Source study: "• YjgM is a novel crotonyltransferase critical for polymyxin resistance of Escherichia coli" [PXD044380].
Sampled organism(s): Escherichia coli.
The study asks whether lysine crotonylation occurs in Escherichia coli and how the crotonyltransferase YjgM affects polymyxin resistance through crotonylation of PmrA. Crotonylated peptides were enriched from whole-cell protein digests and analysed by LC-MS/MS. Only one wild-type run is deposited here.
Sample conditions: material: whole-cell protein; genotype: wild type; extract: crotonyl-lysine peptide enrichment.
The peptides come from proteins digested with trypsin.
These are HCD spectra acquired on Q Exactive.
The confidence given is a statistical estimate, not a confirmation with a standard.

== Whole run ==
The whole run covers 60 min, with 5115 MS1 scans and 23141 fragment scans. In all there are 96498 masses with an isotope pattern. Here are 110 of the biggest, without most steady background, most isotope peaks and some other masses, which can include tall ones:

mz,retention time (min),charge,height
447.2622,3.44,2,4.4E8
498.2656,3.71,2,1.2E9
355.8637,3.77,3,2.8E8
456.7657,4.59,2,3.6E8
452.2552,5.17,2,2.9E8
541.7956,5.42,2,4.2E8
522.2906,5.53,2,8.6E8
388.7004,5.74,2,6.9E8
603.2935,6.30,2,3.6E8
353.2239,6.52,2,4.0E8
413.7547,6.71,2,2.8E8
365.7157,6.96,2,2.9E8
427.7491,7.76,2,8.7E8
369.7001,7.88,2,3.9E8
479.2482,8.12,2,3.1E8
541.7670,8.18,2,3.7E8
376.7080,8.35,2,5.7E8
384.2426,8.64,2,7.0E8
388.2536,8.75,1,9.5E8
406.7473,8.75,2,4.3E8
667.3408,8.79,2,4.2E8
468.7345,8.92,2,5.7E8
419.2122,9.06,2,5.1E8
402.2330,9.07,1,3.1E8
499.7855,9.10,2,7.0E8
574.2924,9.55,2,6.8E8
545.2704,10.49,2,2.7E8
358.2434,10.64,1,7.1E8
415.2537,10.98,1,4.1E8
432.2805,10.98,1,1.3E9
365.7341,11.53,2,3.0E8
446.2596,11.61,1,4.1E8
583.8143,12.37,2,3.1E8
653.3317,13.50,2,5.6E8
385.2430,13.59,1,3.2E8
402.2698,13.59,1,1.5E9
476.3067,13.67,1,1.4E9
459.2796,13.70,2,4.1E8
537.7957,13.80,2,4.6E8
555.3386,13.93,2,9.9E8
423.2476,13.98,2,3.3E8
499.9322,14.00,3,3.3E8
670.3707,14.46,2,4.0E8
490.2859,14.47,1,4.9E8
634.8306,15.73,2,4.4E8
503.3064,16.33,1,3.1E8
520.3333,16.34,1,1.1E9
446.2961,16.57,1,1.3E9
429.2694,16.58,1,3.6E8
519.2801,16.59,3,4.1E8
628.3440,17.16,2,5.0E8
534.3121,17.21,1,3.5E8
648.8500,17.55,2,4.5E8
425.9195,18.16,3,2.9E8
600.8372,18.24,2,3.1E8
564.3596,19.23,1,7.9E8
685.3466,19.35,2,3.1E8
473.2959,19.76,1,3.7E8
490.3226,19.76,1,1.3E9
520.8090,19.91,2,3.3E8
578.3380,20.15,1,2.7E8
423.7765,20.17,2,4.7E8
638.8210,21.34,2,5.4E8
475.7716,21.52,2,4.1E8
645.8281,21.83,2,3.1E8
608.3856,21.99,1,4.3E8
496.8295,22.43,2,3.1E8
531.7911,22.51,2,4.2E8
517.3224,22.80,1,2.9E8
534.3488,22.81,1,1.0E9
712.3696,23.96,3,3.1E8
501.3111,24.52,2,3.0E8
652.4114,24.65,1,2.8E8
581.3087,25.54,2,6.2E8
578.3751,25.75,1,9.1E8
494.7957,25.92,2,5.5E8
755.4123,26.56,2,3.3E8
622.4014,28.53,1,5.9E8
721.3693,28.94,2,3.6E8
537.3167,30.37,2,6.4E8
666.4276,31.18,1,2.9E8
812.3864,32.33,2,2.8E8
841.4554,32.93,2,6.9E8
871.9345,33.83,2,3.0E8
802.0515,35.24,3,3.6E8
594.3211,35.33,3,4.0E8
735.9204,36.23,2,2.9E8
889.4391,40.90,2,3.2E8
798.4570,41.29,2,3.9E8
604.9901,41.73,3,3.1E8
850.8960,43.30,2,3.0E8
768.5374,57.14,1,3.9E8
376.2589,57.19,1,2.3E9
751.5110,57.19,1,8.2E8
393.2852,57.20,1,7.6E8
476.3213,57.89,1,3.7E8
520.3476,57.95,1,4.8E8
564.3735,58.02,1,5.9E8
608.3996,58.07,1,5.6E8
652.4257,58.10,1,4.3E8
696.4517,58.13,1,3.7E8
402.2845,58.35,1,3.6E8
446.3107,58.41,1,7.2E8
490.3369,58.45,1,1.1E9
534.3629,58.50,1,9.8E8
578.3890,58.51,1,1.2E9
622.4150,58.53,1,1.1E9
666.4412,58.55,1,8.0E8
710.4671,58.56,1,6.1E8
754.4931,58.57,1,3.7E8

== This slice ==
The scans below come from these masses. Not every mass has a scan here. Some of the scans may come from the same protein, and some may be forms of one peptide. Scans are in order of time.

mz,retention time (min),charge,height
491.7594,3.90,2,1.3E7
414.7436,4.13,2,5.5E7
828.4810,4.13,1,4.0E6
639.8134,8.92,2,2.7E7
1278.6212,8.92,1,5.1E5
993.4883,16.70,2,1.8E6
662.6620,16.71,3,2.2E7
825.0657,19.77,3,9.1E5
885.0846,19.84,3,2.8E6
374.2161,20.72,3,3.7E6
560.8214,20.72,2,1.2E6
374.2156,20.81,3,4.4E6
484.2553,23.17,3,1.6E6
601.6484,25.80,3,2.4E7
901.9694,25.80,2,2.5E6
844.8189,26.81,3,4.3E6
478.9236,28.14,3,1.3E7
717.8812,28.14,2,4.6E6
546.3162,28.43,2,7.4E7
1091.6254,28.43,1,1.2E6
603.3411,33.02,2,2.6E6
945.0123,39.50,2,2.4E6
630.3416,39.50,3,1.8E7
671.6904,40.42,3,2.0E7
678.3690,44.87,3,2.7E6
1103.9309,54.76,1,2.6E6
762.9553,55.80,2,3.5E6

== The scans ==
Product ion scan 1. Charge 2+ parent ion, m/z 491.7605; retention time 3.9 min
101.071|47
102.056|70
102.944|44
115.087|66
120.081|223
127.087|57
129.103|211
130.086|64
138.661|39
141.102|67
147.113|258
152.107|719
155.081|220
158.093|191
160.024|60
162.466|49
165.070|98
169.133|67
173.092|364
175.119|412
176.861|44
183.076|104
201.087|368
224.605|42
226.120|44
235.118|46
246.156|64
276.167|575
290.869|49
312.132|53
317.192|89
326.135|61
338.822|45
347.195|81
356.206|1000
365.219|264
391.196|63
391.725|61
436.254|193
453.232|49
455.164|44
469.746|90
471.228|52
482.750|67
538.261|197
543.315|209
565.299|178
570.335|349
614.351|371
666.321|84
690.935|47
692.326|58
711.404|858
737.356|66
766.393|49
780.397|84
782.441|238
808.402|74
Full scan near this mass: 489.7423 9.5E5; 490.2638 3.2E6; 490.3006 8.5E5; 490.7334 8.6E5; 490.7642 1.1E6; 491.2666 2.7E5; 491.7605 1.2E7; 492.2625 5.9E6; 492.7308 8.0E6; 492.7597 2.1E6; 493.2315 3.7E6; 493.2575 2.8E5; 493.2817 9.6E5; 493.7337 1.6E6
Ions assigned: 147.113 -> y1 +K | 347.195 -> y3 +AE | 543.315 -> y4 +K[Crotonyl] | 614.351 -> y5 +A | 711.404 -> y6 +P | 356.206 -> y6(2+) | 782.441 -> y7 +A | 391.725 -> y7(2+) | 201.087 -> b2 +EA | 129.103 -> y1-H2O | 130.086 -> y1-NH3 | 183.076 -> b2-H2O | 102.056 -> a1 | 173.092 -> a2 | 365.219 -> int(PAK[Crotonyl]) | 436.254 -> int(APAK[Crotonyl]) | 565.299 -> int(PAK[Crotonyl]AE)
Top hit: EAAPAK[Crotonyl]AEK, probability 0.75
Source protein: Bifunctional aldehyde-alcohol dehydrogenase AdhE (adhE, P0A9Q8), if the peptide is right

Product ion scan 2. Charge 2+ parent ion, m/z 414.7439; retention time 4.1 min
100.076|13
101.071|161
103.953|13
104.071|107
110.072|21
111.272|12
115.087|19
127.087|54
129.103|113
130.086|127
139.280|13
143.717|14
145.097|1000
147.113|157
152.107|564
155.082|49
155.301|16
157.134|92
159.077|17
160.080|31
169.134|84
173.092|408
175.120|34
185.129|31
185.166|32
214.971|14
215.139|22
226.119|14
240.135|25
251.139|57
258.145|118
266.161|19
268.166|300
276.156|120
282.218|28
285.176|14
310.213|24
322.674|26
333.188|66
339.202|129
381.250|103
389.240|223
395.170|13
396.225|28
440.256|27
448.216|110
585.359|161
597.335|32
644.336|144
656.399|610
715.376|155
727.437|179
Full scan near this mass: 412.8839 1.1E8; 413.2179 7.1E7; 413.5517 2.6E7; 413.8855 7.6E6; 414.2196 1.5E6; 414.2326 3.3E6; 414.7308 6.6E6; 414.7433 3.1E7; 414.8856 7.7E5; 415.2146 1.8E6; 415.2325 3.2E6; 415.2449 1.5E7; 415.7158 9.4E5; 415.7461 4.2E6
Ions assigned: 147.113 -> y1 +K | 276.156 -> y2 +E | 389.240 -> y3 +I | 585.359 -> y4 +K[Crotonyl] | 656.399 -> y5 +A | 727.437 -> y6 +A | 173.092 -> b2 +TA | 440.256 -> b4 +AK[Crotonyl] | 129.103 -> y1-H2O | 130.086 -> y1-NH3 | 258.145 -> y2-H2O | 155.082 -> b2-H2O | 226.119 -> b3-H2O | 268.166 -> b5-H2O(2+) | 145.097 -> a2 | 282.218 -> int(K[Crotonyl]I-CO) | 310.213 -> int(K[Crotonyl]I) | 339.202 -> int(AAK[Crotonyl]) | 381.250 -> int(AK[Crotonyl]I)
Top hit: TAAK[Crotonyl]IEK, probability 0.99
Source protein: Bifunctional aldehyde-alcohol dehydrogenase AdhE (adhE, P0A9Q8)

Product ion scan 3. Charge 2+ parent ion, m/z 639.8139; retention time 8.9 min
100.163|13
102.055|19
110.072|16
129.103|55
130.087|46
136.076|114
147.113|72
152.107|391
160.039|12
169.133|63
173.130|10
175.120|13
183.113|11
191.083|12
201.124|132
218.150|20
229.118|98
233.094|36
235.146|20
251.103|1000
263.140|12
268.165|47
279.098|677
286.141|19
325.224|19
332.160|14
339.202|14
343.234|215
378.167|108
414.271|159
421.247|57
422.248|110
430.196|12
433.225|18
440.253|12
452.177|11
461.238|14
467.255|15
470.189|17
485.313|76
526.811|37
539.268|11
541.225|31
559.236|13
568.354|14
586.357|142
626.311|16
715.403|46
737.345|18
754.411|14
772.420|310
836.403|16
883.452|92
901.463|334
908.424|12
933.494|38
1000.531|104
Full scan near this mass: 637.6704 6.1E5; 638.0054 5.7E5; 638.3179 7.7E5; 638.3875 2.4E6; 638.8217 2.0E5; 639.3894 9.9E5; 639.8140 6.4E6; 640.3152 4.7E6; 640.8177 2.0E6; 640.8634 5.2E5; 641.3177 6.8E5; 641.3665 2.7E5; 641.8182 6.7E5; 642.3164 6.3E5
Ions assigned: 147.113 -> y1 +K | 343.234 -> y2 +K[Crotonyl] | 414.271 -> y3 +A | 485.313 -> y4 +A | 586.357 -> y5 +T | 715.403 -> y6 +E | 772.420 -> y7 +G | 901.463 -> y8 +E | 1000.531 -> y9 +V | 279.098 -> b2 +DY | 378.167 -> b3 +V | 129.103 -> y1-H2O | 130.087 -> y1-NH3 | 325.224 -> y2-H2O | 754.411 -> y7-H2O | 883.452 -> y8-H2O | 251.103 -> a2 | 201.124 -> int(VE-CO) | 229.118 -> int(VE) | 235.146 -> int(YV-CO) | 263.140 -> int(YV) | 268.165 -> int(AK[Crotonyl]) | 286.141 -> int(VEG) | 339.202 -> int(AAK[Crotonyl]) | 440.253 -> int(TAAK[Crotonyl]) | 102.055 -> imm(E) | 136.076 -> imm(Y)
Top hit: DYVEGETAAK[Crotonyl]K, probability 0.99
Source protein: Bifunctional aldehyde-alcohol dehydrogenase AdhE (adhE, P0A9Q8)

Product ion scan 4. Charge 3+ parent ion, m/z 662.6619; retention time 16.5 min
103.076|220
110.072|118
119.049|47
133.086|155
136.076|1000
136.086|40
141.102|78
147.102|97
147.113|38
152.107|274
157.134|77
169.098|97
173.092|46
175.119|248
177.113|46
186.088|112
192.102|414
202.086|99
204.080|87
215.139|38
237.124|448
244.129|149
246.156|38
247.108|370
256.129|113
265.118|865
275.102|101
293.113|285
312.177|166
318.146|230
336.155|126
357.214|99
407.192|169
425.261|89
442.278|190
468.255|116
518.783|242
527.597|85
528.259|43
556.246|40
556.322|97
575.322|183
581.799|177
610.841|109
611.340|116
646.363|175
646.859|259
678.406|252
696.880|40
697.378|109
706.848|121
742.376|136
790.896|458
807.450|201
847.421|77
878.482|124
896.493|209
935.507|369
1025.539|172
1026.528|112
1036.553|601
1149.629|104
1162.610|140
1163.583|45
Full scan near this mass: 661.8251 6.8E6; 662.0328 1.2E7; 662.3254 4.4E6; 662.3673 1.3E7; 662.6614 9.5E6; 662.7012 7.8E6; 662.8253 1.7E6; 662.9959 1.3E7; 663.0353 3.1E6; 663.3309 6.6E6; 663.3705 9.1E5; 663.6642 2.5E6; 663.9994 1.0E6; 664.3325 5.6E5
Ions assigned: 175.119 -> y1 +R | 246.156 -> y2 +A | 442.278 -> y4 +PV | 556.322 -> y5 +N | 896.493 -> y8 +GSK[Crotonyl] | 1025.539 -> y9 +E | 1162.610 -> y10 +H | 581.799 -> y10(2+) | 706.848 -> y12(2+) +SY | 742.376 -> y13(2+) +A | 790.896 -> y14(2+) +P | 527.597 -> y14(3+) | 293.113 -> b2 +EY | 878.482 -> y8-H2O | 275.102 -> b2-H2O | 265.118 -> a2 | 256.129 -> int(PAS) | 110.072 -> imm(H) | 136.076 -> imm(Y)
Top hit: EYLPASYHEGSK[Crotonyl]NPVAR, probability 0.99
Source protein: Bifunctional aldehyde-alcohol dehydrogenase AdhE (adhE, P0A9Q8)

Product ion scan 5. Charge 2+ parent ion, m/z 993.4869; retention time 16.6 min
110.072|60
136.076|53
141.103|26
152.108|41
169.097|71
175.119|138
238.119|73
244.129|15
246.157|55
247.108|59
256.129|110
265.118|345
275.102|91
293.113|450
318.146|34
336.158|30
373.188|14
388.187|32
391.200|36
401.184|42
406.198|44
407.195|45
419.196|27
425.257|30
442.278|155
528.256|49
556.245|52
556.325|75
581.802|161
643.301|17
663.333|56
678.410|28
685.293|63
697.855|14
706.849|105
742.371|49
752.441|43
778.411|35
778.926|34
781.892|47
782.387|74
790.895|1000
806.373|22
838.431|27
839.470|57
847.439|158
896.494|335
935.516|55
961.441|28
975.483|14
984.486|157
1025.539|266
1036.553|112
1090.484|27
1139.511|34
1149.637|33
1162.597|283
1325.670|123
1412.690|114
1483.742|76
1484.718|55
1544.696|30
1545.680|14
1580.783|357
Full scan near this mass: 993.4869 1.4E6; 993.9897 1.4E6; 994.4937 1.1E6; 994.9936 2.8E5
The same neutral mass as scan 4, at another charge and at about the same time. Shared peaks include scan 4's y5, y8, y9, y10, y10(2+), y12(2+), y13(2+) and y14(2+).
Ions assigned: 175.119 -> y1 +R | 246.157 -> y2 +A | 442.278 -> y4 +PV | 556.325 -> y5 +N | 752.441 -> y6 +K[Crotonyl] | 839.470 -> y7 +S | 896.494 -> y8 +G | 1025.539 -> y9 +E | 1162.597 -> y10 +H | 581.802 -> y10(2+) | 1325.670 -> y11 +Y | 663.333 -> y11(2+) | 1412.690 -> y12 +S | 706.849 -> y12(2+) | 1483.742 -> y13 +A | 742.371 -> y13(2+) | 1580.783 -> y14 +P | 790.895 -> y14(2+) | 847.439 -> y15(2+) +L | 293.113 -> b2 +EY | 406.198 -> b3 +L | 961.441 -> b8 | 1090.484 -> b9 +E | 1544.696 -> b13 | 781.892 -> y14-H2O(2+) | 782.387 -> y14-NH3(2+) | 838.431 -> y15-H2O(2+) | 275.102 -> b2-H2O | 388.187 -> b3-H2O | 806.373 -> b7-H2O | 265.118 -> a2 | 984.486 -> precursor-H2O(2+) | 141.103 -> int(PA-CO) | 169.097 -> int(PA) | 238.119 -> int(PAS-H2O) | 256.129 -> int(PAS) | 419.196 -> int(PASY) | 685.293 -> int(PASYHE) | 110.072 -> imm(H) | 136.076 -> imm(Y)
Top hit: EYLPASYHEGSK[Crotonyl]NPVAR, probability 0.99
Source protein: Bifunctional aldehyde-alcohol dehydrogenase AdhE (adhE, P0A9Q8)

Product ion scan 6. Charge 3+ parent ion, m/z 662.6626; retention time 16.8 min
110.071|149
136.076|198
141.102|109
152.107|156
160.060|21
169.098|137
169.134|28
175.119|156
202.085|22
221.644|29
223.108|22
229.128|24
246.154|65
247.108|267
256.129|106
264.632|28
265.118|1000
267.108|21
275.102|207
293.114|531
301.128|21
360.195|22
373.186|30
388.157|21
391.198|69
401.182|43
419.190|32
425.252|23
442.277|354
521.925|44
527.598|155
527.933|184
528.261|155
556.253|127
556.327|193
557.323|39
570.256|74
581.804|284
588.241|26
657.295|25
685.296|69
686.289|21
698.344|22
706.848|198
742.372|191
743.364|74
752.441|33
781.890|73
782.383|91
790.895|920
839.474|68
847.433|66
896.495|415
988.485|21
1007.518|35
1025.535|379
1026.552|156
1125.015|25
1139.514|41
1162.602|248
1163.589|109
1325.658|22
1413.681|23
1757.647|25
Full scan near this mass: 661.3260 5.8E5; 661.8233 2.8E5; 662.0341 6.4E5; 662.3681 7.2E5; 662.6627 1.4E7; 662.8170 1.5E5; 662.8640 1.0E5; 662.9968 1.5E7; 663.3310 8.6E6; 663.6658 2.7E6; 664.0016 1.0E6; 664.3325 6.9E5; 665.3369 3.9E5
The same precursor as scan 4 and at about the same time. The peaks in common include that scan's y8, y9, y10, y10(2+), y12(2+), y13(2+), y14(2+) and y14(3+).
Ions assigned: 175.119 -> y1 +R | 246.154 -> y2 +A | 442.277 -> y4 +PV | 221.644 -> y4(2+) | 556.327 -> y5 +N | 752.441 -> y6 +K[Crotonyl] | 839.474 -> y7 +S | 896.495 -> y8 +G | 1025.535 -> y9 +E | 1162.602 -> y10 +H | 581.804 -> y10(2+) | 1325.658 -> y11 +Y | 706.848 -> y12(2+) +S | 742.372 -> y13(2+) +A | 790.895 -> y14(2+) +P | 527.598 -> y14(3+) | 847.433 -> y15(2+) +L | 293.114 -> b2 +EY | 229.128 -> y2-NH3 | 425.252 -> y4-NH3 | 1007.518 -> y9-H2O | 698.344 -> y12-NH3(2+) | 781.890 -> y14-H2O(2+) | 782.383 -> y14-NH3(2+) | 275.102 -> b2-H2O | 265.118 -> a2 | 141.102 -> int(PA-CO) | 169.098 -> int(PA) | 256.129 -> int(PAS) | 267.108 -> int(HE) | 301.128 -> int(YH) | 419.190 -> int(PASY) | 556.253 -> int(PASYH) | 685.296 -> int(PASYHE) | 110.071 -> imm(H) | 136.076 -> imm(Y) | 527.933 -> y14(3+) isotope
Top hit: EYLPASYHEGSK[Crotonyl]NPVAR, probability 0.99
Source protein: Bifunctional aldehyde-alcohol dehydrogenase AdhE (adhE, P0A9Q8)

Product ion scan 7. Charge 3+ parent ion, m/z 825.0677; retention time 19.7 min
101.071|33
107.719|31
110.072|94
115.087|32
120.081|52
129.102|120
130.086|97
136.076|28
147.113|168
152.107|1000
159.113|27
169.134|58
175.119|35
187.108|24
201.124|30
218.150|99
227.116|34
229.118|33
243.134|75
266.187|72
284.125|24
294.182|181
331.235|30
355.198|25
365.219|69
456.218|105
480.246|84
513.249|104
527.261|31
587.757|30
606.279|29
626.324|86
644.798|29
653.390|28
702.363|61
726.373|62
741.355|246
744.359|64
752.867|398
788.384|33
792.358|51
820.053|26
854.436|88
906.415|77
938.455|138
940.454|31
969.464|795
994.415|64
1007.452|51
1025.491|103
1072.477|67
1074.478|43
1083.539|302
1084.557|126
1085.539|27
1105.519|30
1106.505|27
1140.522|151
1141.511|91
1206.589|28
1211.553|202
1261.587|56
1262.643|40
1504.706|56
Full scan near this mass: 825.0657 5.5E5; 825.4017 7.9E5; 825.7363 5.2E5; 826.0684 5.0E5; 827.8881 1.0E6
Ions assigned: 147.113 -> y1 +K | 218.150 -> y2 +A | 331.235 -> y3 +L | 726.373 -> y6 +HEE | 938.455 -> y8 +PD | 1025.491 -> y9 +S | 513.249 -> y9(2+) | 1140.522 -> y10 +D | 1211.553 -> y11 +A | 606.279 -> y11(2+) | 1504.706 -> y13 +PK[Crotonyl] | 752.867 -> y13(2+) | 456.218 -> b4 | 527.261 -> b5 +A | 626.324 -> b6 +V | 741.355 -> b7 +D | 854.436 -> b8 +L | 969.464 -> b9 +D | 1262.643 -> b11 +PK[Crotonyl] | 1007.452 -> b18(2+) | 129.102 -> y1-H2O | 130.086 -> y1-NH3 | 201.124 -> y2-NH3 | 744.359 -> y13-NH3(2+) | 1106.505 -> y20-H2O(2+) | 227.116 -> b2-NH3 | 229.118 -> int(DL) | 243.134 -> int(EL) | 266.187 -> int(PK[Crotonyl]-CO) | 284.125 -> int(PDA) | 294.182 -> int(PK[Crotonyl]) | 365.219 -> int(PK[Crotonyl]A) | 480.246 -> int(DPK[Crotonyl]A) | 110.072 -> imm(H)
Top hit: SRPDAVDLDPK[Crotonyl]ADSPDHEELAK, probability 0.99
Source protein: Type IV methyl-directed restriction enzyme EcoKMrr (mrr, P24202)

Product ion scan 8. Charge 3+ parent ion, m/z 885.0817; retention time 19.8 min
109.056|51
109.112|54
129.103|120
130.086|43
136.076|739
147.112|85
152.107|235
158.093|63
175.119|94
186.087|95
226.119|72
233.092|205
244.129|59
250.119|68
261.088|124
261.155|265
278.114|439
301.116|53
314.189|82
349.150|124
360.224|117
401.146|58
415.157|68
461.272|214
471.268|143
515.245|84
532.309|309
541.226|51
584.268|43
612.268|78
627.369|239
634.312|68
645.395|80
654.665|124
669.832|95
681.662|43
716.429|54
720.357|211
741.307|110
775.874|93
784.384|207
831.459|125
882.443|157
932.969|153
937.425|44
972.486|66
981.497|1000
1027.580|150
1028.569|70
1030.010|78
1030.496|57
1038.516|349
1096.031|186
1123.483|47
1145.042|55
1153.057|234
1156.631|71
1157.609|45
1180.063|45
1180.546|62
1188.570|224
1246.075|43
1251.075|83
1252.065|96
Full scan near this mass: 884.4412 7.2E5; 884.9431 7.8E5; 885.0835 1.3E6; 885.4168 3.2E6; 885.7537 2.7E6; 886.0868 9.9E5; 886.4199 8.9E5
Ions assigned: 175.119 -> y1 +R | 471.268 -> y4 +PQA | 627.369 -> y5 +R | 314.189 -> y5(2+) | 634.312 -> y10(2+) | 669.832 -> y11(2+) +A | 720.357 -> y12(2+) +T | 784.384 -> y13(2+) +Q | 882.443 -> y14(2+) +K[Crotonyl] | 932.969 -> y15(2+) +T | 981.497 -> y16(2+) +P | 1038.516 -> y17(2+) +N | 1096.031 -> y18(2+) +D | 1153.057 -> y19(2+) +N | 1188.570 -> y20(2+) +A | 278.114 -> b2 +YN | 349.150 -> b3 +A | 158.093 -> y1-NH3 | 775.874 -> y13-NH3(2+) | 972.486 -> y16-H2O(2+) | 1030.010 -> y17-NH3(2+) | 1180.063 -> y20-NH3(2+) | 261.088 -> b2-NH3 | 250.119 -> a2 | 186.087 -> int(NA) | 226.119 -> int(PQ) | 301.116 -> int(AND) | 415.157 -> int(NAND) | 136.076 -> imm(Y)
Top hit: YNANDNPTK[Crotonyl]QTAFSQYDRPQAR, probability 0.99
Source protein: Bifunctional aldehyde-alcohol dehydrogenase AdhE (adhE, P0A9Q8)

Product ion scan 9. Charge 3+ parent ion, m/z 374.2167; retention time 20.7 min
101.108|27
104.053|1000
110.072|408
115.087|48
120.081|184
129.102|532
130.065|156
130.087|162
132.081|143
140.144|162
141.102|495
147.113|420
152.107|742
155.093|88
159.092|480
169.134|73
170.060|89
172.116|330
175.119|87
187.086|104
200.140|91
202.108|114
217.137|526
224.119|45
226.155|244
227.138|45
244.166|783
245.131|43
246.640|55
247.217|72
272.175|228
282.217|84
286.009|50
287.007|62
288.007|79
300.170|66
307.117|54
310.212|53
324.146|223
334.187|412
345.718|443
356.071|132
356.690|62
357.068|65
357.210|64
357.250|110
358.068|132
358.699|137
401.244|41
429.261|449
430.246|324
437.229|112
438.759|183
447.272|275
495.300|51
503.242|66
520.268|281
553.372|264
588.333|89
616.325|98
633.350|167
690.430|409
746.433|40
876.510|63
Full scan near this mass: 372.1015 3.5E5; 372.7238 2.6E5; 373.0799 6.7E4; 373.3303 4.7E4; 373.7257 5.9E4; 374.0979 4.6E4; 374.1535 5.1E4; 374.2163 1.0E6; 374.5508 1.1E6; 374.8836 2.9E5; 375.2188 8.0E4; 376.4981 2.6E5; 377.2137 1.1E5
Ions assigned: 147.113 -> y1 +K | 244.166 -> y2 +P | 357.250 -> y3 +L | 553.372 -> y4 +K[Crotonyl] | 690.430 -> y5 +H | 345.718 -> y5(2+) | 876.510 -> y6 +W | 438.759 -> y6(2+) | 495.300 -> y7(2+) +L | 245.131 -> b2 +ML | 129.102 -> y1-H2O | 130.087 -> y1-NH3 | 226.155 -> y2-H2O | 227.138 -> y2-NH3 | 430.246 -> y6-NH3(2+) | 217.137 -> a2 | 272.175 -> int(LW-CO) | 282.217 -> int(K[Crotonyl]L-CO) | 300.170 -> int(LW) | 310.212 -> int(K[Crotonyl]L) | 324.146 -> int(WH) | 334.187 -> int(HK[Crotonyl]) | 437.229 -> int(LWH) | 447.272 -> int(HK[Crotonyl]L) | 520.268 -> int(WHK[Crotonyl]) | 633.350 -> int(LWHK[Crotonyl]) | 101.108 -> imm(K) | 104.053 -> imm(M) | 110.072 -> imm(H) | 159.092 -> imm(W)
Top hit: MLWHK[Crotonyl]LPK, probability 0.90
Source protein: Bifunctional aldehyde-alcohol dehydrogenase AdhE (adhE, P0A9Q8)

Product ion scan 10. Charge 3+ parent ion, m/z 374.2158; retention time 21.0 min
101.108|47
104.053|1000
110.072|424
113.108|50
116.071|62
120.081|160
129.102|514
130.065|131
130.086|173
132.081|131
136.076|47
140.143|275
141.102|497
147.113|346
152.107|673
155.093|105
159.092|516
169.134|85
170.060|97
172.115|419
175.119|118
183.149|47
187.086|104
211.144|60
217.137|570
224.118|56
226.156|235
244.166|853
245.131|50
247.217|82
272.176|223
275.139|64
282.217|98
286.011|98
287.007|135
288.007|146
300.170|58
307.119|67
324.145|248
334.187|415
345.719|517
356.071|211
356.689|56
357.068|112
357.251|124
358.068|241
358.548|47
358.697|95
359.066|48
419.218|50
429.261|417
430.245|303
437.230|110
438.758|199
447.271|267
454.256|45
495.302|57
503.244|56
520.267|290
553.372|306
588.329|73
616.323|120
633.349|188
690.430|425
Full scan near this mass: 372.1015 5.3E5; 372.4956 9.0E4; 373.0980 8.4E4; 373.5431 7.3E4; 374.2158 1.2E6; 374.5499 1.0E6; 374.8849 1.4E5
The same precursor as scan 9 and at about the same time. Shared peaks include that scan's y1, y2, y3, y4, y5, y5(2+), y6(2+) and y7(2+).
Ions assigned: 147.113 -> y1 +K | 244.166 -> y2 +P | 357.251 -> y3 +L | 553.372 -> y4 +K[Crotonyl] | 690.430 -> y5 +H | 345.719 -> y5(2+) | 438.758 -> y6(2+) +W | 495.302 -> y7(2+) +L | 245.131 -> b2 +ML | 129.102 -> y1-H2O | 130.086 -> y1-NH3 | 226.156 -> y2-H2O | 430.245 -> y6-NH3(2+) | 217.137 -> a2 | 183.149 -> int(LP-CO) | 211.144 -> int(LP) | 272.176 -> int(LW-CO) | 300.170 -> int(LW) | 324.145 -> int(WH) | 334.187 -> int(HK[Crotonyl]) | 437.230 -> int(LWH) | 447.271 -> int(HK[Crotonyl]L) | 520.267 -> int(WHK[Crotonyl]) | 633.349 -> int(LWHK[Crotonyl]) | 101.108 -> imm(K) | 104.053 -> imm(M) | 110.072 -> imm(H) | 159.092 -> imm(W)
Top hit: MLWHK[Crotonyl]LPK, probability 0.90
Source protein: Bifunctional aldehyde-alcohol dehydrogenase AdhE (adhE, P0A9Q8)

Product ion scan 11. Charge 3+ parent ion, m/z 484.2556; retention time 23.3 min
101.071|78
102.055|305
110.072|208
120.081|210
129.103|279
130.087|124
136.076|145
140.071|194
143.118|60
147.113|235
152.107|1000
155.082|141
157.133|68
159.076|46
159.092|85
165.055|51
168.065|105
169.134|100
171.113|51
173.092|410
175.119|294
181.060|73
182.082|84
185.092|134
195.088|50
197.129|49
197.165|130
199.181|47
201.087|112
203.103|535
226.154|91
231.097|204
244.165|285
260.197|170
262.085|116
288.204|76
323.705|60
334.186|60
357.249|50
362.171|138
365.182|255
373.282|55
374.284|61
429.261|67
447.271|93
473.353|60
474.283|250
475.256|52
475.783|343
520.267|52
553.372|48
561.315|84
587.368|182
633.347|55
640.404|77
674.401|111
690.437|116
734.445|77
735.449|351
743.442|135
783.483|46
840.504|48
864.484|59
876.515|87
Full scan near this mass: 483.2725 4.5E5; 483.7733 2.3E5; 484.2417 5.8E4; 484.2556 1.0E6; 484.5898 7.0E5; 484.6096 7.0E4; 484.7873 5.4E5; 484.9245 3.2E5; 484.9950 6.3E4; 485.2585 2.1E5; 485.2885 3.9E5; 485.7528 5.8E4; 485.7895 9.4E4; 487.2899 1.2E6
Compared with scan 9, this peptide measures about 330.12 Da heavier. Shared peaks include that scan's y1, y2, y3, y4, y5 and y6.
Ions assigned: 147.113 -> y1 +K | 244.165 -> y2 +P | 357.249 -> y3 +L | 553.372 -> y4 +K[Crotonyl] | 690.437 -> y5 +H | 876.515 -> y6 +W | 201.087 -> b2 +AE | 129.103 -> y1-H2O | 130.087 -> y1-NH3 | 226.154 -> y2-H2O | 173.092 -> a2 | 102.055 -> imm(E) | 110.072 -> imm(H) | 159.092 -> imm(W)
Top hit: AENM[Oxidation]LWHK[Crotonyl]LPK, probability 0.99
Source protein: Bifunctional aldehyde-alcohol dehydrogenase AdhE (adhE, P0A9Q8)

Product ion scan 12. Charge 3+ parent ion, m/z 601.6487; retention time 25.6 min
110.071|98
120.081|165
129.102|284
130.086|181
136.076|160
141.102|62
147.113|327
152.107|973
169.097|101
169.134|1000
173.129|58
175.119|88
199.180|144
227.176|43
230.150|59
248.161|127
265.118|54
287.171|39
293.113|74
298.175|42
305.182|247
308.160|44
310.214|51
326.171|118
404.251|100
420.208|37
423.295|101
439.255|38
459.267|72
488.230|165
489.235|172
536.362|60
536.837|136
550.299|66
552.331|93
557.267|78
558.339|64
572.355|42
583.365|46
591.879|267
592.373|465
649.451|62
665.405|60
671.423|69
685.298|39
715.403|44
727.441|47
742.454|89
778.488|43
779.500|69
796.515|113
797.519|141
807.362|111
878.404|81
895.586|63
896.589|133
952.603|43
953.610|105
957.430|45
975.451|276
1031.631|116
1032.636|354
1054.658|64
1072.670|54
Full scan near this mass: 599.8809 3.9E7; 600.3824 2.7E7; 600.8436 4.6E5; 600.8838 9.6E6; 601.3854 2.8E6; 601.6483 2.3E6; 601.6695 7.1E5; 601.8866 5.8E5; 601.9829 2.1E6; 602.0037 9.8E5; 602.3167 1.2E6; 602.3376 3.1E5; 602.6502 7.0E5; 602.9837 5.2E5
Ions assigned: 147.113 -> y1 +K | 420.208 -> y4 +EGS | 557.267 -> y5 +H | 807.362 -> y7 +SY | 878.404 -> y8 +A | 975.451 -> y9 +P | 488.230 -> y9(2+) | 227.176 -> b2 +LL | 423.295 -> b3 +K[Crotonyl] | 715.403 -> b5 +EY | 129.102 -> y1-H2O | 130.086 -> y1-NH3 | 957.430 -> y9-H2O | 199.180 -> a2 | 439.255 -> int(LK[Crotonyl]E) | 489.235 -> int(K[Crotonyl]EY) | 110.071 -> imm(H) | 136.076 -> imm(Y)
Top hit: LLK[Crotonyl]EYLPASYHEGSK, probability 0.99
Source protein: Bifunctional aldehyde-alcohol dehydrogenase AdhE (adhE, P0A9Q8)

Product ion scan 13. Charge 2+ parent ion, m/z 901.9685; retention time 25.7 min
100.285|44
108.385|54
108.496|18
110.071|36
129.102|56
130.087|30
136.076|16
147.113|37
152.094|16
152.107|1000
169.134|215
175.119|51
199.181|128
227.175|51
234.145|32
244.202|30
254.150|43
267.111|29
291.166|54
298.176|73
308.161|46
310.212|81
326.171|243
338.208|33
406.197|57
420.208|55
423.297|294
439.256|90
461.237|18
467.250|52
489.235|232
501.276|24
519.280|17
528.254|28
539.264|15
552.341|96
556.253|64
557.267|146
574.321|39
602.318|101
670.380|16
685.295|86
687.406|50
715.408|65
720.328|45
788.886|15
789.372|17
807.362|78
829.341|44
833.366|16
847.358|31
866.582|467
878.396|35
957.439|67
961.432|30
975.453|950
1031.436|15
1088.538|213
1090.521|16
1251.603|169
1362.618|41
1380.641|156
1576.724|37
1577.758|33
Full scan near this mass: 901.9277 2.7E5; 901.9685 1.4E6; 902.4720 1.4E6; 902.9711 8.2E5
The same neutral mass as scan 12, in a different charge state and at about the same time. Shared peaks include that scan's b3, b5, y1, y4, y5, y7, y8 and y9.
Ions assigned: 147.113 -> y1 +K | 234.145 -> y2 +S | 291.166 -> y3 +G | 420.208 -> y4 +E | 557.267 -> y5 +H | 720.328 -> y6 +Y | 807.362 -> y7 +S | 878.396 -> y8 +A | 975.453 -> y9 +P | 1088.538 -> y10 +L | 1251.603 -> y11 +Y | 1380.641 -> y12 +E | 788.886 -> y13(2+) +K[Crotonyl] | 227.175 -> b2 +LL | 423.297 -> b3 +K[Crotonyl] | 552.341 -> b4 +E | 715.408 -> b5 +Y | 129.102 -> y1-H2O | 130.087 -> y1-NH3 | 957.439 -> y9-H2O | 199.181 -> a2 | 687.406 -> a5 | 267.111 -> int(HE) | 298.176 -> int(K[Crotonyl]E-CO) | 308.161 -> int(K[Crotonyl]E-H2O) | 310.212 -> int(LK[Crotonyl]) | 326.171 -> int(K[Crotonyl]E) | 406.197 -> int(EYL) | 439.256 -> int(LK[Crotonyl]E) | 489.235 -> int(K[Crotonyl]EY) | 556.253 -> int(PASYH) | 602.318 -> int(LK[Crotonyl]EY) | 685.295 -> int(PASYHE) | 110.071 -> imm(H) | 136.076 -> imm(Y)
Top hit: LLK[Crotonyl]EYLPASYHEGSK, probability 0.99
Source protein: Bifunctional aldehyde-alcohol dehydrogenase AdhE (adhE, P0A9Q8)

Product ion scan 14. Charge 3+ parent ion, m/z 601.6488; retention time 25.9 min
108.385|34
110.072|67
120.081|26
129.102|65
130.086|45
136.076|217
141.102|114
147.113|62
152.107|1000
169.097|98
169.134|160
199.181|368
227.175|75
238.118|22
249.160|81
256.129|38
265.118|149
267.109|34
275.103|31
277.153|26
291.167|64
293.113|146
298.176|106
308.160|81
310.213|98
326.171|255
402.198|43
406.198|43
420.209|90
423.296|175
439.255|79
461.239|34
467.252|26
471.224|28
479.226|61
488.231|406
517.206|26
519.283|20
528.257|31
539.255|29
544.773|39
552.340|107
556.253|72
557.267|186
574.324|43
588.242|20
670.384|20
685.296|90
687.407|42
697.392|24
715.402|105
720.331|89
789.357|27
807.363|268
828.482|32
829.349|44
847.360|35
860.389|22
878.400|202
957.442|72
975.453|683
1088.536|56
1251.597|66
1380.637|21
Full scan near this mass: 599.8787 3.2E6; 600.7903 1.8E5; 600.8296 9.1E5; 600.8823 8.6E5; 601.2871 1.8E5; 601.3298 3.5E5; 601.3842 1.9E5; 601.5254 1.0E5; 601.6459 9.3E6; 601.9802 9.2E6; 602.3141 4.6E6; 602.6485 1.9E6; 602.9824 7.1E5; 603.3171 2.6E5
Same precursor as scan 12 and at about the same time. The peaks in common include that scan's b5, y1, y4, y5, y7, y8, y9 and y9(2+).
Ions assigned: 147.113 -> y1 +K | 291.167 -> y3 +GS | 420.209 -> y4 +E | 557.267 -> y5 +H | 720.331 -> y6 +Y | 807.363 -> y7 +S | 878.400 -> y8 +A | 975.453 -> y9 +P | 488.231 -> y9(2+) | 1088.536 -> y10 +L | 544.773 -> y10(2+) | 1251.597 -> y11 +Y | 1380.637 -> y12 +E | 227.175 -> b2 +LL | 423.296 -> b3 +K[Crotonyl] | 552.340 -> b4 +E | 715.402 -> b5 +Y | 828.482 -> b6 +L | 129.102 -> y1-H2O | 130.086 -> y1-NH3 | 402.198 -> y4-H2O | 539.255 -> y5-H2O | 789.357 -> y7-H2O | 860.389 -> y8-H2O | 957.442 -> y9-H2O | 479.226 -> y9-H2O(2+) | 697.392 -> b5-H2O | 199.181 -> a2 | 687.407 -> a5 | 141.102 -> int(PA-CO) | 169.097 -> int(PA) | 238.118 -> int(PAS-H2O) | 249.160 -> int(YL-CO) | 256.129 -> int(PAS) | 265.118 -> int(EY-CO) | 267.109 -> int(HE) | 275.103 -> int(EY-H2O) | 277.153 -> int(YL) | 293.113 -> int(EY) | 298.176 -> int(K[Crotonyl]E-CO) | 308.160 -> int(K[Crotonyl]E-H2O) | 310.213 -> int(LK[Crotonyl]) | 326.171 -> int(K[Crotonyl]E) | 406.198 -> int(EYL) | 439.255 -> int(LK[Crotonyl]E) | 517.206 -> int(SYHE) | 556.253 -> int(PASYH) | 685.296 -> int(PASYHE) | 110.072 -> imm(H) | 136.076 -> imm(Y)
Top hit: LLK[Crotonyl]EYLPASYHEGSK, probability 0.99
Source protein: Bifunctional aldehyde-alcohol dehydrogenase AdhE (adhE, P0A9Q8)

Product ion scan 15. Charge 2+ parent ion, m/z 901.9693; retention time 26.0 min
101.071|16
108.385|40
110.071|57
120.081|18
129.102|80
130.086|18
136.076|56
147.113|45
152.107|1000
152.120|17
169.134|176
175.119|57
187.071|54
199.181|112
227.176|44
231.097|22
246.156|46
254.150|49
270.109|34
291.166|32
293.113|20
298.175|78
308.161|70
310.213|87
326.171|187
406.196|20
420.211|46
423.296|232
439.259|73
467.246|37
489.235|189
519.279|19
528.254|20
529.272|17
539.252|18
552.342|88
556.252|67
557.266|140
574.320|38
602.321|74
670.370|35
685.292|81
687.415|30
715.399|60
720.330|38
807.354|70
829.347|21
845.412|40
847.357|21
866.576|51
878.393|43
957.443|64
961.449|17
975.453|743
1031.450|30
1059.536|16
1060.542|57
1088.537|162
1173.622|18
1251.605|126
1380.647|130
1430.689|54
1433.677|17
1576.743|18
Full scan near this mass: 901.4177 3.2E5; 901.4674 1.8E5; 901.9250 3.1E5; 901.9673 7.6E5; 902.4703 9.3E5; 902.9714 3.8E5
Same neutral mass as scan 12, in a different charge state and at about the same time. Recurring here: scan 12's b3, b5, y1, y4, y5, y7, y8 and y9.
Ions assigned: 147.113 -> y1 +K | 291.166 -> y3 +GS | 420.211 -> y4 +E | 557.266 -> y5 +H | 720.330 -> y6 +Y | 807.354 -> y7 +S | 878.393 -> y8 +A | 975.453 -> y9 +P | 1088.537 -> y10 +L | 1251.605 -> y11 +Y | 1380.647 -> y12 +E | 1576.743 -> y13 +K[Crotonyl] | 845.412 -> y14(2+) +L | 227.176 -> b2 +LL | 423.296 -> b3 +K[Crotonyl] | 552.342 -> b4 +E | 715.399 -> b5 +Y | 129.102 -> y1-H2O | 130.086 -> y1-NH3 | 539.252 -> y5-H2O | 957.443 -> y9-H2O | 199.181 -> a2 | 187.071 -> int(EG) | 293.113 -> int(EY) | 298.175 -> int(K[Crotonyl]E-CO) | 308.161 -> int(K[Crotonyl]E-H2O) | 310.213 -> int(LK[Crotonyl]) | 326.171 -> int(K[Crotonyl]E) | 406.196 -> int(EYL) | 489.235 -> int(K[Crotonyl]EY) | 556.252 -> int(PASYH) | 602.321 -> int(LK[Crotonyl]EY) | 685.292 -> int(PASYHE) | 110.071 -> imm(H) | 136.076 -> imm(Y)
Top hit: LLK[Crotonyl]EYLPASYHEGSK, probability 0.99
Source protein: Bifunctional aldehyde-alcohol dehydrogenase AdhE (adhE, P0A9Q8)

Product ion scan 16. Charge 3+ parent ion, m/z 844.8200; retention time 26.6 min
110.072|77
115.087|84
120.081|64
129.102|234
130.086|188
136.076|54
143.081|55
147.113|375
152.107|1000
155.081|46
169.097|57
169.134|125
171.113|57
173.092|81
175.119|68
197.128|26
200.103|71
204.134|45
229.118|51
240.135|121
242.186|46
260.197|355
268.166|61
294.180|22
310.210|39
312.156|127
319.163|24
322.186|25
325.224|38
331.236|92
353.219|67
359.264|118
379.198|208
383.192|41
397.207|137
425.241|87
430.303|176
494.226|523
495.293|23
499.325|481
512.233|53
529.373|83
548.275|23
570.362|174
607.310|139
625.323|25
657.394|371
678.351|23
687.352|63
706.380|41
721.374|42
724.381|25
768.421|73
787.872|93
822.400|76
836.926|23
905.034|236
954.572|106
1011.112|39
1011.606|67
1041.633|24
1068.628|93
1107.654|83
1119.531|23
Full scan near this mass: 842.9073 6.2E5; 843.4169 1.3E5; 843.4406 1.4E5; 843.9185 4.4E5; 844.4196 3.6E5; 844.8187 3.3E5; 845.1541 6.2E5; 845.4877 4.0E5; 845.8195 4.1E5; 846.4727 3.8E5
Ions assigned: nothing assigned
Top hit: no confident match

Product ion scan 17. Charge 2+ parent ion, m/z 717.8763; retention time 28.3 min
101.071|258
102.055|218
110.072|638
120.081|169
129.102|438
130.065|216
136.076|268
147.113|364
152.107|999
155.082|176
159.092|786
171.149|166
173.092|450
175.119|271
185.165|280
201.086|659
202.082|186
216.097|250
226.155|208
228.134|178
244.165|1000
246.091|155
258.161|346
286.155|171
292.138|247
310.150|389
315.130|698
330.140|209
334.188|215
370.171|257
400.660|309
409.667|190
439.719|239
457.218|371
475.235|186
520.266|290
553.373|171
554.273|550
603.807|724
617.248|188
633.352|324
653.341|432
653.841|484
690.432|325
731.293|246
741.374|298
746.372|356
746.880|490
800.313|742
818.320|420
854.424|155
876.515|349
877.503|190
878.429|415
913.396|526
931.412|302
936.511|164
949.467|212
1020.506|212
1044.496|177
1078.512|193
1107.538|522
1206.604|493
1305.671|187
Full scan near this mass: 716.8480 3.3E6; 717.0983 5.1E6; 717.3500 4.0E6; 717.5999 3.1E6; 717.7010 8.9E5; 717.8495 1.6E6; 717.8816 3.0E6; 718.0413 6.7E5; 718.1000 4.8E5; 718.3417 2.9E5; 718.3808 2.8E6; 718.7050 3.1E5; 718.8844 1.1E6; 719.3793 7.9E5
Compared with scan 11, this peptide measures about 16.01 Da lighter. Recurring here: that scan's b2, y1, y2, y4, y5 and y6.
Ions assigned: 147.113 -> y1 +K | 244.165 -> y2 +P | 553.373 -> y4 +K[Crotonyl]L | 690.432 -> y5 +H | 876.515 -> y6 +W | 201.086 -> b2 +AE | 315.130 -> b3 +N | 1078.512 -> b8 | 129.102 -> y1-H2O | 226.155 -> y2-H2O | 173.092 -> a2 | 520.266 -> int(WHK[Crotonyl]) | 633.352 -> int(LWHK[Crotonyl]) | 102.055 -> imm(E) | 110.072 -> imm(H) | 159.092 -> imm(W)
Top hit: AENMLWHK[Crotonyl]LPK, probability 0.90
Source protein: Bifunctional aldehyde-alcohol dehydrogenase AdhE (adhE, P0A9Q8)

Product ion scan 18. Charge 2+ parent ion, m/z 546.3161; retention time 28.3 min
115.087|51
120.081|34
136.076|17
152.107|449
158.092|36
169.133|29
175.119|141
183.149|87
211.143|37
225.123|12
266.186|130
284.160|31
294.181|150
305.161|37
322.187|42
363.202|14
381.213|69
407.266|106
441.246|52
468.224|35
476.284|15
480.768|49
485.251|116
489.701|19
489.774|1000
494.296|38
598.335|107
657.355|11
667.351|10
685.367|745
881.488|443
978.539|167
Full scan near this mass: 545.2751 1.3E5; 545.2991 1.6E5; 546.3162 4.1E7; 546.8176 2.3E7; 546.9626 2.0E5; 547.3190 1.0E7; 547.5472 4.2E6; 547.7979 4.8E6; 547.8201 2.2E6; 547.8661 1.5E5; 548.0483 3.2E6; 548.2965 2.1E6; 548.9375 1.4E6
Ions assigned: 175.119 -> y1 +R | 322.187 -> y2 +F | 485.251 -> y3 +Y | 598.335 -> y4 +I | 685.367 -> y5 +S | 881.488 -> y6 +K[Crotonyl] | 441.246 -> y6(2+) | 978.539 -> y7 +P | 489.774 -> y7(2+) | 211.143 -> b2 +LP | 407.266 -> b3 +K[Crotonyl] | 494.296 -> b4 +S | 158.092 -> y1-NH3 | 305.161 -> y2-NH3 | 468.224 -> y3-NH3 | 667.351 -> y5-H2O | 480.768 -> y7-H2O(2+) | 476.284 -> b4-H2O | 183.149 -> a2 | 266.186 -> int(PK[Crotonyl]-CO) | 284.160 -> int(K[Crotonyl]S) | 294.181 -> int(PK[Crotonyl]) | 363.202 -> int(PK[Crotonyl]S-H2O) | 381.213 -> int(PK[Crotonyl]S) | 120.081 -> imm(F) | 136.076 -> imm(Y)
Top hit: LPK[Crotonyl]SIYFR, probability 0.99
Source protein: Bifunctional aldehyde-alcohol dehydrogenase AdhE (adhE, P0A9Q8)

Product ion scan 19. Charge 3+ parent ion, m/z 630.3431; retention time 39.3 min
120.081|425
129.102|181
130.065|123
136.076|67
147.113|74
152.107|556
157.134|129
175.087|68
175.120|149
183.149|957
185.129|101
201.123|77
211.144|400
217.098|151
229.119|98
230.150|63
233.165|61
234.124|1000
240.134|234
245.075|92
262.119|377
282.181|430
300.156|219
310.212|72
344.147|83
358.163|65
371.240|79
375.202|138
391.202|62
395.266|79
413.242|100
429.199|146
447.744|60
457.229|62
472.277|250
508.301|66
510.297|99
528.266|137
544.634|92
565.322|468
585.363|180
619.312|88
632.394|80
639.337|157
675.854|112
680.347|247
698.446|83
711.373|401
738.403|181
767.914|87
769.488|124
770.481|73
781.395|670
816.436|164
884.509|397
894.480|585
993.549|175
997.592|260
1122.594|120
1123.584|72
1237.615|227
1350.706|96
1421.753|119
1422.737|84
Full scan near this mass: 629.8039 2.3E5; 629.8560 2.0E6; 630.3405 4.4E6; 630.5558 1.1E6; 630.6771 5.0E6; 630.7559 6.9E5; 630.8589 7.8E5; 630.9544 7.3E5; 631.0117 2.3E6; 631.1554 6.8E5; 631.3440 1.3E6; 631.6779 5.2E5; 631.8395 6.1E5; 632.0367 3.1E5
Ions assigned: 175.120 -> y1 +R | 371.240 -> y2 +K[Crotonyl] | 508.301 -> y3 +H | 565.322 -> y4 +G | 680.347 -> y5 +D | 781.395 -> y6 +T | 391.202 -> y6(2+) | 894.480 -> y7 +I | 447.744 -> y7(2+) | 993.549 -> y8 +V | 1122.594 -> y9 +E | 1237.615 -> y10 +D | 619.312 -> y10(2+) | 1350.706 -> y11 +L | 675.854 -> y11(2+) | 1421.753 -> y12 +A | 711.373 -> y12(2+) | 767.914 -> y13(2+) +I | 816.436 -> y14(2+) +P | 544.634 -> y14(3+) | 240.134 -> b3-H2O | 230.150 -> a3 | 282.181 -> int(PIA) | 300.156 -> int(ALD) | 344.147 -> int(DEV) | 358.163 -> int(LDE) | 395.266 -> int(LPIA) | 413.242 -> int(IALD) | 429.199 -> int(ALDE) | 457.229 -> int(LDEV) | 510.297 -> int(PIALD) | 639.337 -> int(PIALDE)
Top hit: GSLPIALDEVITDGHK[Crotonyl]R, probability 0.99
Source protein: Bifunctional aldehyde-alcohol dehydrogenase AdhE (adhE, P0A9Q8)

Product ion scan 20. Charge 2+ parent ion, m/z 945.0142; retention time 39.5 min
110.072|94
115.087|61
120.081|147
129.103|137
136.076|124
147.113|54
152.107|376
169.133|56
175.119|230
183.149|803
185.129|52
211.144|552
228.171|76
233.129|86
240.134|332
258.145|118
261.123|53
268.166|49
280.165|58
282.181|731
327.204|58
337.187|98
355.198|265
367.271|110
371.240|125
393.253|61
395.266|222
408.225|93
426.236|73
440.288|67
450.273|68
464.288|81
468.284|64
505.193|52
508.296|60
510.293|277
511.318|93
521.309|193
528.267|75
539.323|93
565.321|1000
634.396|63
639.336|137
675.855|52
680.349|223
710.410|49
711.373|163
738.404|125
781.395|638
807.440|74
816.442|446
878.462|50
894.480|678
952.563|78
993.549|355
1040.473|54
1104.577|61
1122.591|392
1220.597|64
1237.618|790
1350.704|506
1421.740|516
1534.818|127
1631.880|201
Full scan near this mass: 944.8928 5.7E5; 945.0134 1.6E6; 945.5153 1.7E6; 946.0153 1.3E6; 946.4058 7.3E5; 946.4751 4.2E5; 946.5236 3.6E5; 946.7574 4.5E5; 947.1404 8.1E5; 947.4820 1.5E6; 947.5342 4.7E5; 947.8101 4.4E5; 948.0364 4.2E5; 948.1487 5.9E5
Same neutral mass as scan 19, in a different charge state and at about the same time. The peaks in common include scan 19's y8, y9, y10, y11, y11(2+), y12, y12(2+) and y14(2+).
Ions assigned: 175.119 -> y1 +R | 371.240 -> y2 +K[Crotonyl] | 508.296 -> y3 +H | 565.321 -> y4 +G | 680.349 -> y5 +D | 781.395 -> y6 +T | 894.480 -> y7 +I | 993.549 -> y8 +V | 1122.591 -> y9 +E | 1237.618 -> y10 +D | 1350.704 -> y11 +L | 675.855 -> y11(2+) | 1421.740 -> y12 +A | 711.373 -> y12(2+) | 1534.818 -> y13 +I | 1631.880 -> y14 +P | 816.442 -> y14(2+) | 258.145 -> b3 +GSL | 355.198 -> b4 +P | 468.284 -> b5 +I | 539.323 -> b6 +A | 1104.577 -> y9-H2O | 1220.597 -> y10-NH3 | 807.440 -> y14-H2O(2+) | 240.134 -> b3-H2O | 337.187 -> b4-H2O | 450.273 -> b5-H2O | 521.309 -> b6-H2O | 634.396 -> b7-H2O | 878.462 -> b9-H2O | 327.204 -> a4 | 440.288 -> a5 | 183.149 -> int(LP-CO) | 185.129 -> int(IA) | 211.144 -> int(LP) | 282.181 -> int(PIA) | 395.266 -> int(LPIA) | 510.293 -> int(PIALD) | 639.336 -> int(PIALDE) | 110.072 -> imm(H)
Top hit: GSLPIALDEVITDGHK[Crotonyl]R, probability 0.99
Source protein: Bifunctional aldehyde-alcohol dehydrogenase AdhE (adhE, P0A9Q8)

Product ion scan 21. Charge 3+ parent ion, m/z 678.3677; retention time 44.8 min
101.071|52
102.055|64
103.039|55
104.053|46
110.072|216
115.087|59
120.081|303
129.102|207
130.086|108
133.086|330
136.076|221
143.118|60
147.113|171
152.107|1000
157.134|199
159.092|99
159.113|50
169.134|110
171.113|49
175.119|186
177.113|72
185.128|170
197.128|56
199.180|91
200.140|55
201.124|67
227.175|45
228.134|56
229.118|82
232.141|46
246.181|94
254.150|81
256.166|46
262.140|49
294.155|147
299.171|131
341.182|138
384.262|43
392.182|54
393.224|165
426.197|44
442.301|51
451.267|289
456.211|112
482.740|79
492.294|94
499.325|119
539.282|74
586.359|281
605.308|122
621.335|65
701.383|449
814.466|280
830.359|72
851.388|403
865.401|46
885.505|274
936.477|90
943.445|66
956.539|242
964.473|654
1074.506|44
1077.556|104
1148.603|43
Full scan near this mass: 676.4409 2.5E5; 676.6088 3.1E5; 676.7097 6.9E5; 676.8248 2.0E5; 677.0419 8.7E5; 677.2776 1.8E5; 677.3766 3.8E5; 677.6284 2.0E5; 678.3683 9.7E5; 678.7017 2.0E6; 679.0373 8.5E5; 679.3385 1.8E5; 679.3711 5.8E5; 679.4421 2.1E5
Ions assigned: 147.113 -> y1 +K | 246.181 -> y2 +V | 442.301 -> y3 +K[Crotonyl] | 499.325 -> y4 +G | 586.359 -> y5 +S | 701.383 -> y6 +D | 814.466 -> y7 +L | 885.505 -> y8 +A | 956.539 -> y9 +A | 294.155 -> b3 +GVH | 393.224 -> b4 +V | 492.294 -> b5 +V | 621.335 -> b6 +E | 851.388 -> b8 +DD | 426.197 -> b8(2+) | 964.473 -> b9 +L | 482.740 -> b9(2+) | 1077.556 -> b10 +L | 539.282 -> b10(2+) | 1148.603 -> b11 +A | 130.086 -> y1-NH3 | 129.102 -> a2 | 936.477 -> a9 | 157.134 -> int(LA-CO) | 185.128 -> int(LA) | 199.180 -> int(LL-CO) | 201.124 -> int(VE-CO) | 227.175 -> int(LL) | 229.118 -> int(VE) | 254.150 -> int(GK[Crotonyl]) | 256.166 -> int(LAA) | 341.182 -> int(SGK[Crotonyl]) | 456.211 -> int(DSGK[Crotonyl]) | 102.055 -> imm(E) | 110.072 -> imm(H)
Top hit: GVHVVEDDLLAALDSGK[Crotonyl]VK, probability 0.99
Source protein: Glyoxylate/hydroxypyruvate reductase A (ghrA, Q8X9K1)

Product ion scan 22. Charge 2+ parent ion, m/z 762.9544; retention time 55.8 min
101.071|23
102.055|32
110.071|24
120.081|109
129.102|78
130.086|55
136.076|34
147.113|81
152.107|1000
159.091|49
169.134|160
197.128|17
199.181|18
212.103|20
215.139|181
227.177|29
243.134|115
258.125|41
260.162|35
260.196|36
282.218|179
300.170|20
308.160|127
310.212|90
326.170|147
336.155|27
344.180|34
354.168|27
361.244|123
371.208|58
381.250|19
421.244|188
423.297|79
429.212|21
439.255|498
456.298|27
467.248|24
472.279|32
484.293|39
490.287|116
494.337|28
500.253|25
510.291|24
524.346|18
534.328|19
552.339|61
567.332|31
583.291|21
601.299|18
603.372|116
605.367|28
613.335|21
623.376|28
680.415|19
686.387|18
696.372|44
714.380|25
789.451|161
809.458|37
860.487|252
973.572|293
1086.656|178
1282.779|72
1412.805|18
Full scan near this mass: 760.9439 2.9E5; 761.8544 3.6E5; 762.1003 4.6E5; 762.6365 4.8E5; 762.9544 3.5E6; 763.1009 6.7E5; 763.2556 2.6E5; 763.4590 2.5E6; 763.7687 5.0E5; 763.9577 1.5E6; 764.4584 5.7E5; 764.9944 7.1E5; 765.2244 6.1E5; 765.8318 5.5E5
Ions assigned: 147.113 -> y1 +K | 260.196 -> y2 +L | 361.244 -> y3 +T | 490.287 -> y4 +E | 603.372 -> y5 +L | 789.451 -> y6 +W | 860.487 -> y7 +A | 973.572 -> y8 +L | 1086.656 -> y9 +L | 1282.779 -> y10 +K[Crotonyl] | 243.134 -> b2 +IE | 439.255 -> b3 +K[Crotonyl] | 552.339 -> b4 +L | 129.102 -> y1-H2O | 130.086 -> y1-NH3 | 472.279 -> y4-H2O | 421.244 -> b3-H2O | 534.328 -> b4-H2O | 215.139 -> a2 | 524.346 -> a4 | 199.181 -> int(LL-CO) | 227.177 -> int(LL) | 258.125 -> int(AW) | 282.218 -> int(K[Crotonyl]L-CO) | 300.170 -> int(WL) | 308.160 -> int(EK[Crotonyl]-H2O) | 310.212 -> int(K[Crotonyl]L) | 326.170 -> int(EK[Crotonyl]) | 344.180 -> int(LET) | 371.208 -> int(LAW) | 423.297 -> int(K[Crotonyl]LL) | 429.212 -> int(WLE) | 484.293 -> int(LLAW) | 494.337 -> int(K[Crotonyl]LLA) | 500.253 -> int(AWLE) | 102.055 -> imm(E) | 159.091 -> imm(W)
Top hit: IEK[Crotonyl]LLAWLETLK, probability 0.99
Source protein: Bifunctional aldehyde-alcohol dehydrogenase AdhE (adhE, P0A9Q8)

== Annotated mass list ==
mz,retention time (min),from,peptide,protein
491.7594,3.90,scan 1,EAAPAK[Crotonyl]AEK (uncertain),"adhE, if the peptide is right"
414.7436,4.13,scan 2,TAAK[Crotonyl]IEK,adhE
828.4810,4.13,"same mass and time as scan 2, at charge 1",TAAK[Crotonyl]IEK,adhE
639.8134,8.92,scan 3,DYVEGETAAK[Crotonyl]K,adhE
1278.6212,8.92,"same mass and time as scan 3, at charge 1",DYVEGETAAK[Crotonyl]K,adhE
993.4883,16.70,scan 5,EYLPASYHEGSK[Crotonyl]NPVAR,adhE
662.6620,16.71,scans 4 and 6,EYLPASYHEGSK[Crotonyl]NPVAR,adhE
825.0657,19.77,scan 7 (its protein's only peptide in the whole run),SRPDAVDLDPK[Crotonyl]ADSPDHEELAK,mrr (rests on one peptide)
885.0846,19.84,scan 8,YNANDNPTK[Crotonyl]QTAFSQYDRPQAR,adhE
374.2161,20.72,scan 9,MLWHK[Crotonyl]LPK,adhE
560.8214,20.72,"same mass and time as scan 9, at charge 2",MLWHK[Crotonyl]LPK,adhE
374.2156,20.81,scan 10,MLWHK[Crotonyl]LPK,adhE
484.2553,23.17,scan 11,AENM[Oxidation]LWHK[Crotonyl]LPK,adhE
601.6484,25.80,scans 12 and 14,LLK[Crotonyl]EYLPASYHEGSK,adhE
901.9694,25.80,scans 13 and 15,LLK[Crotonyl]EYLPASYHEGSK,adhE
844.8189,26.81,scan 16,unassigned,-
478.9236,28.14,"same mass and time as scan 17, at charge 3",AENMLWHK[Crotonyl]LPK,adhE
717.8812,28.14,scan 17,AENMLWHK[Crotonyl]LPK,adhE
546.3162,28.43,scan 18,LPK[Crotonyl]SIYFR,adhE
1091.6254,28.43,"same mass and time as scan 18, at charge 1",LPK[Crotonyl]SIYFR,adhE
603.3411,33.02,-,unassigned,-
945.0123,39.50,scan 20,GSLPIALDEVITDGHK[Crotonyl]R,adhE
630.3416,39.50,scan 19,GSLPIALDEVITDGHK[Crotonyl]R,adhE
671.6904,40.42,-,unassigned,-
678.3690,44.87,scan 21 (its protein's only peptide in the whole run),GVHVVEDDLLAALDSGK[Crotonyl]VK,ghrA (rests on one peptide)
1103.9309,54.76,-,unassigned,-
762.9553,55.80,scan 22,IEK[Crotonyl]LLAWLETLK,adhE

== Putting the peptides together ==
- Scans 2, 3, 4, 5, 6, 8, 9, 10, 11, 12, 13, 14, 15, 17, 18, 19, 20 and 22: 10 peptides of Bifunctional aldehyde-alcohol dehydrogenase AdhE (adhE, P0A9Q8). These scans cover residues 448-463, 465-481, 681-700, 751-772, 791-806 and 866-876 of its 891 residues. Scan 1 may belong here too.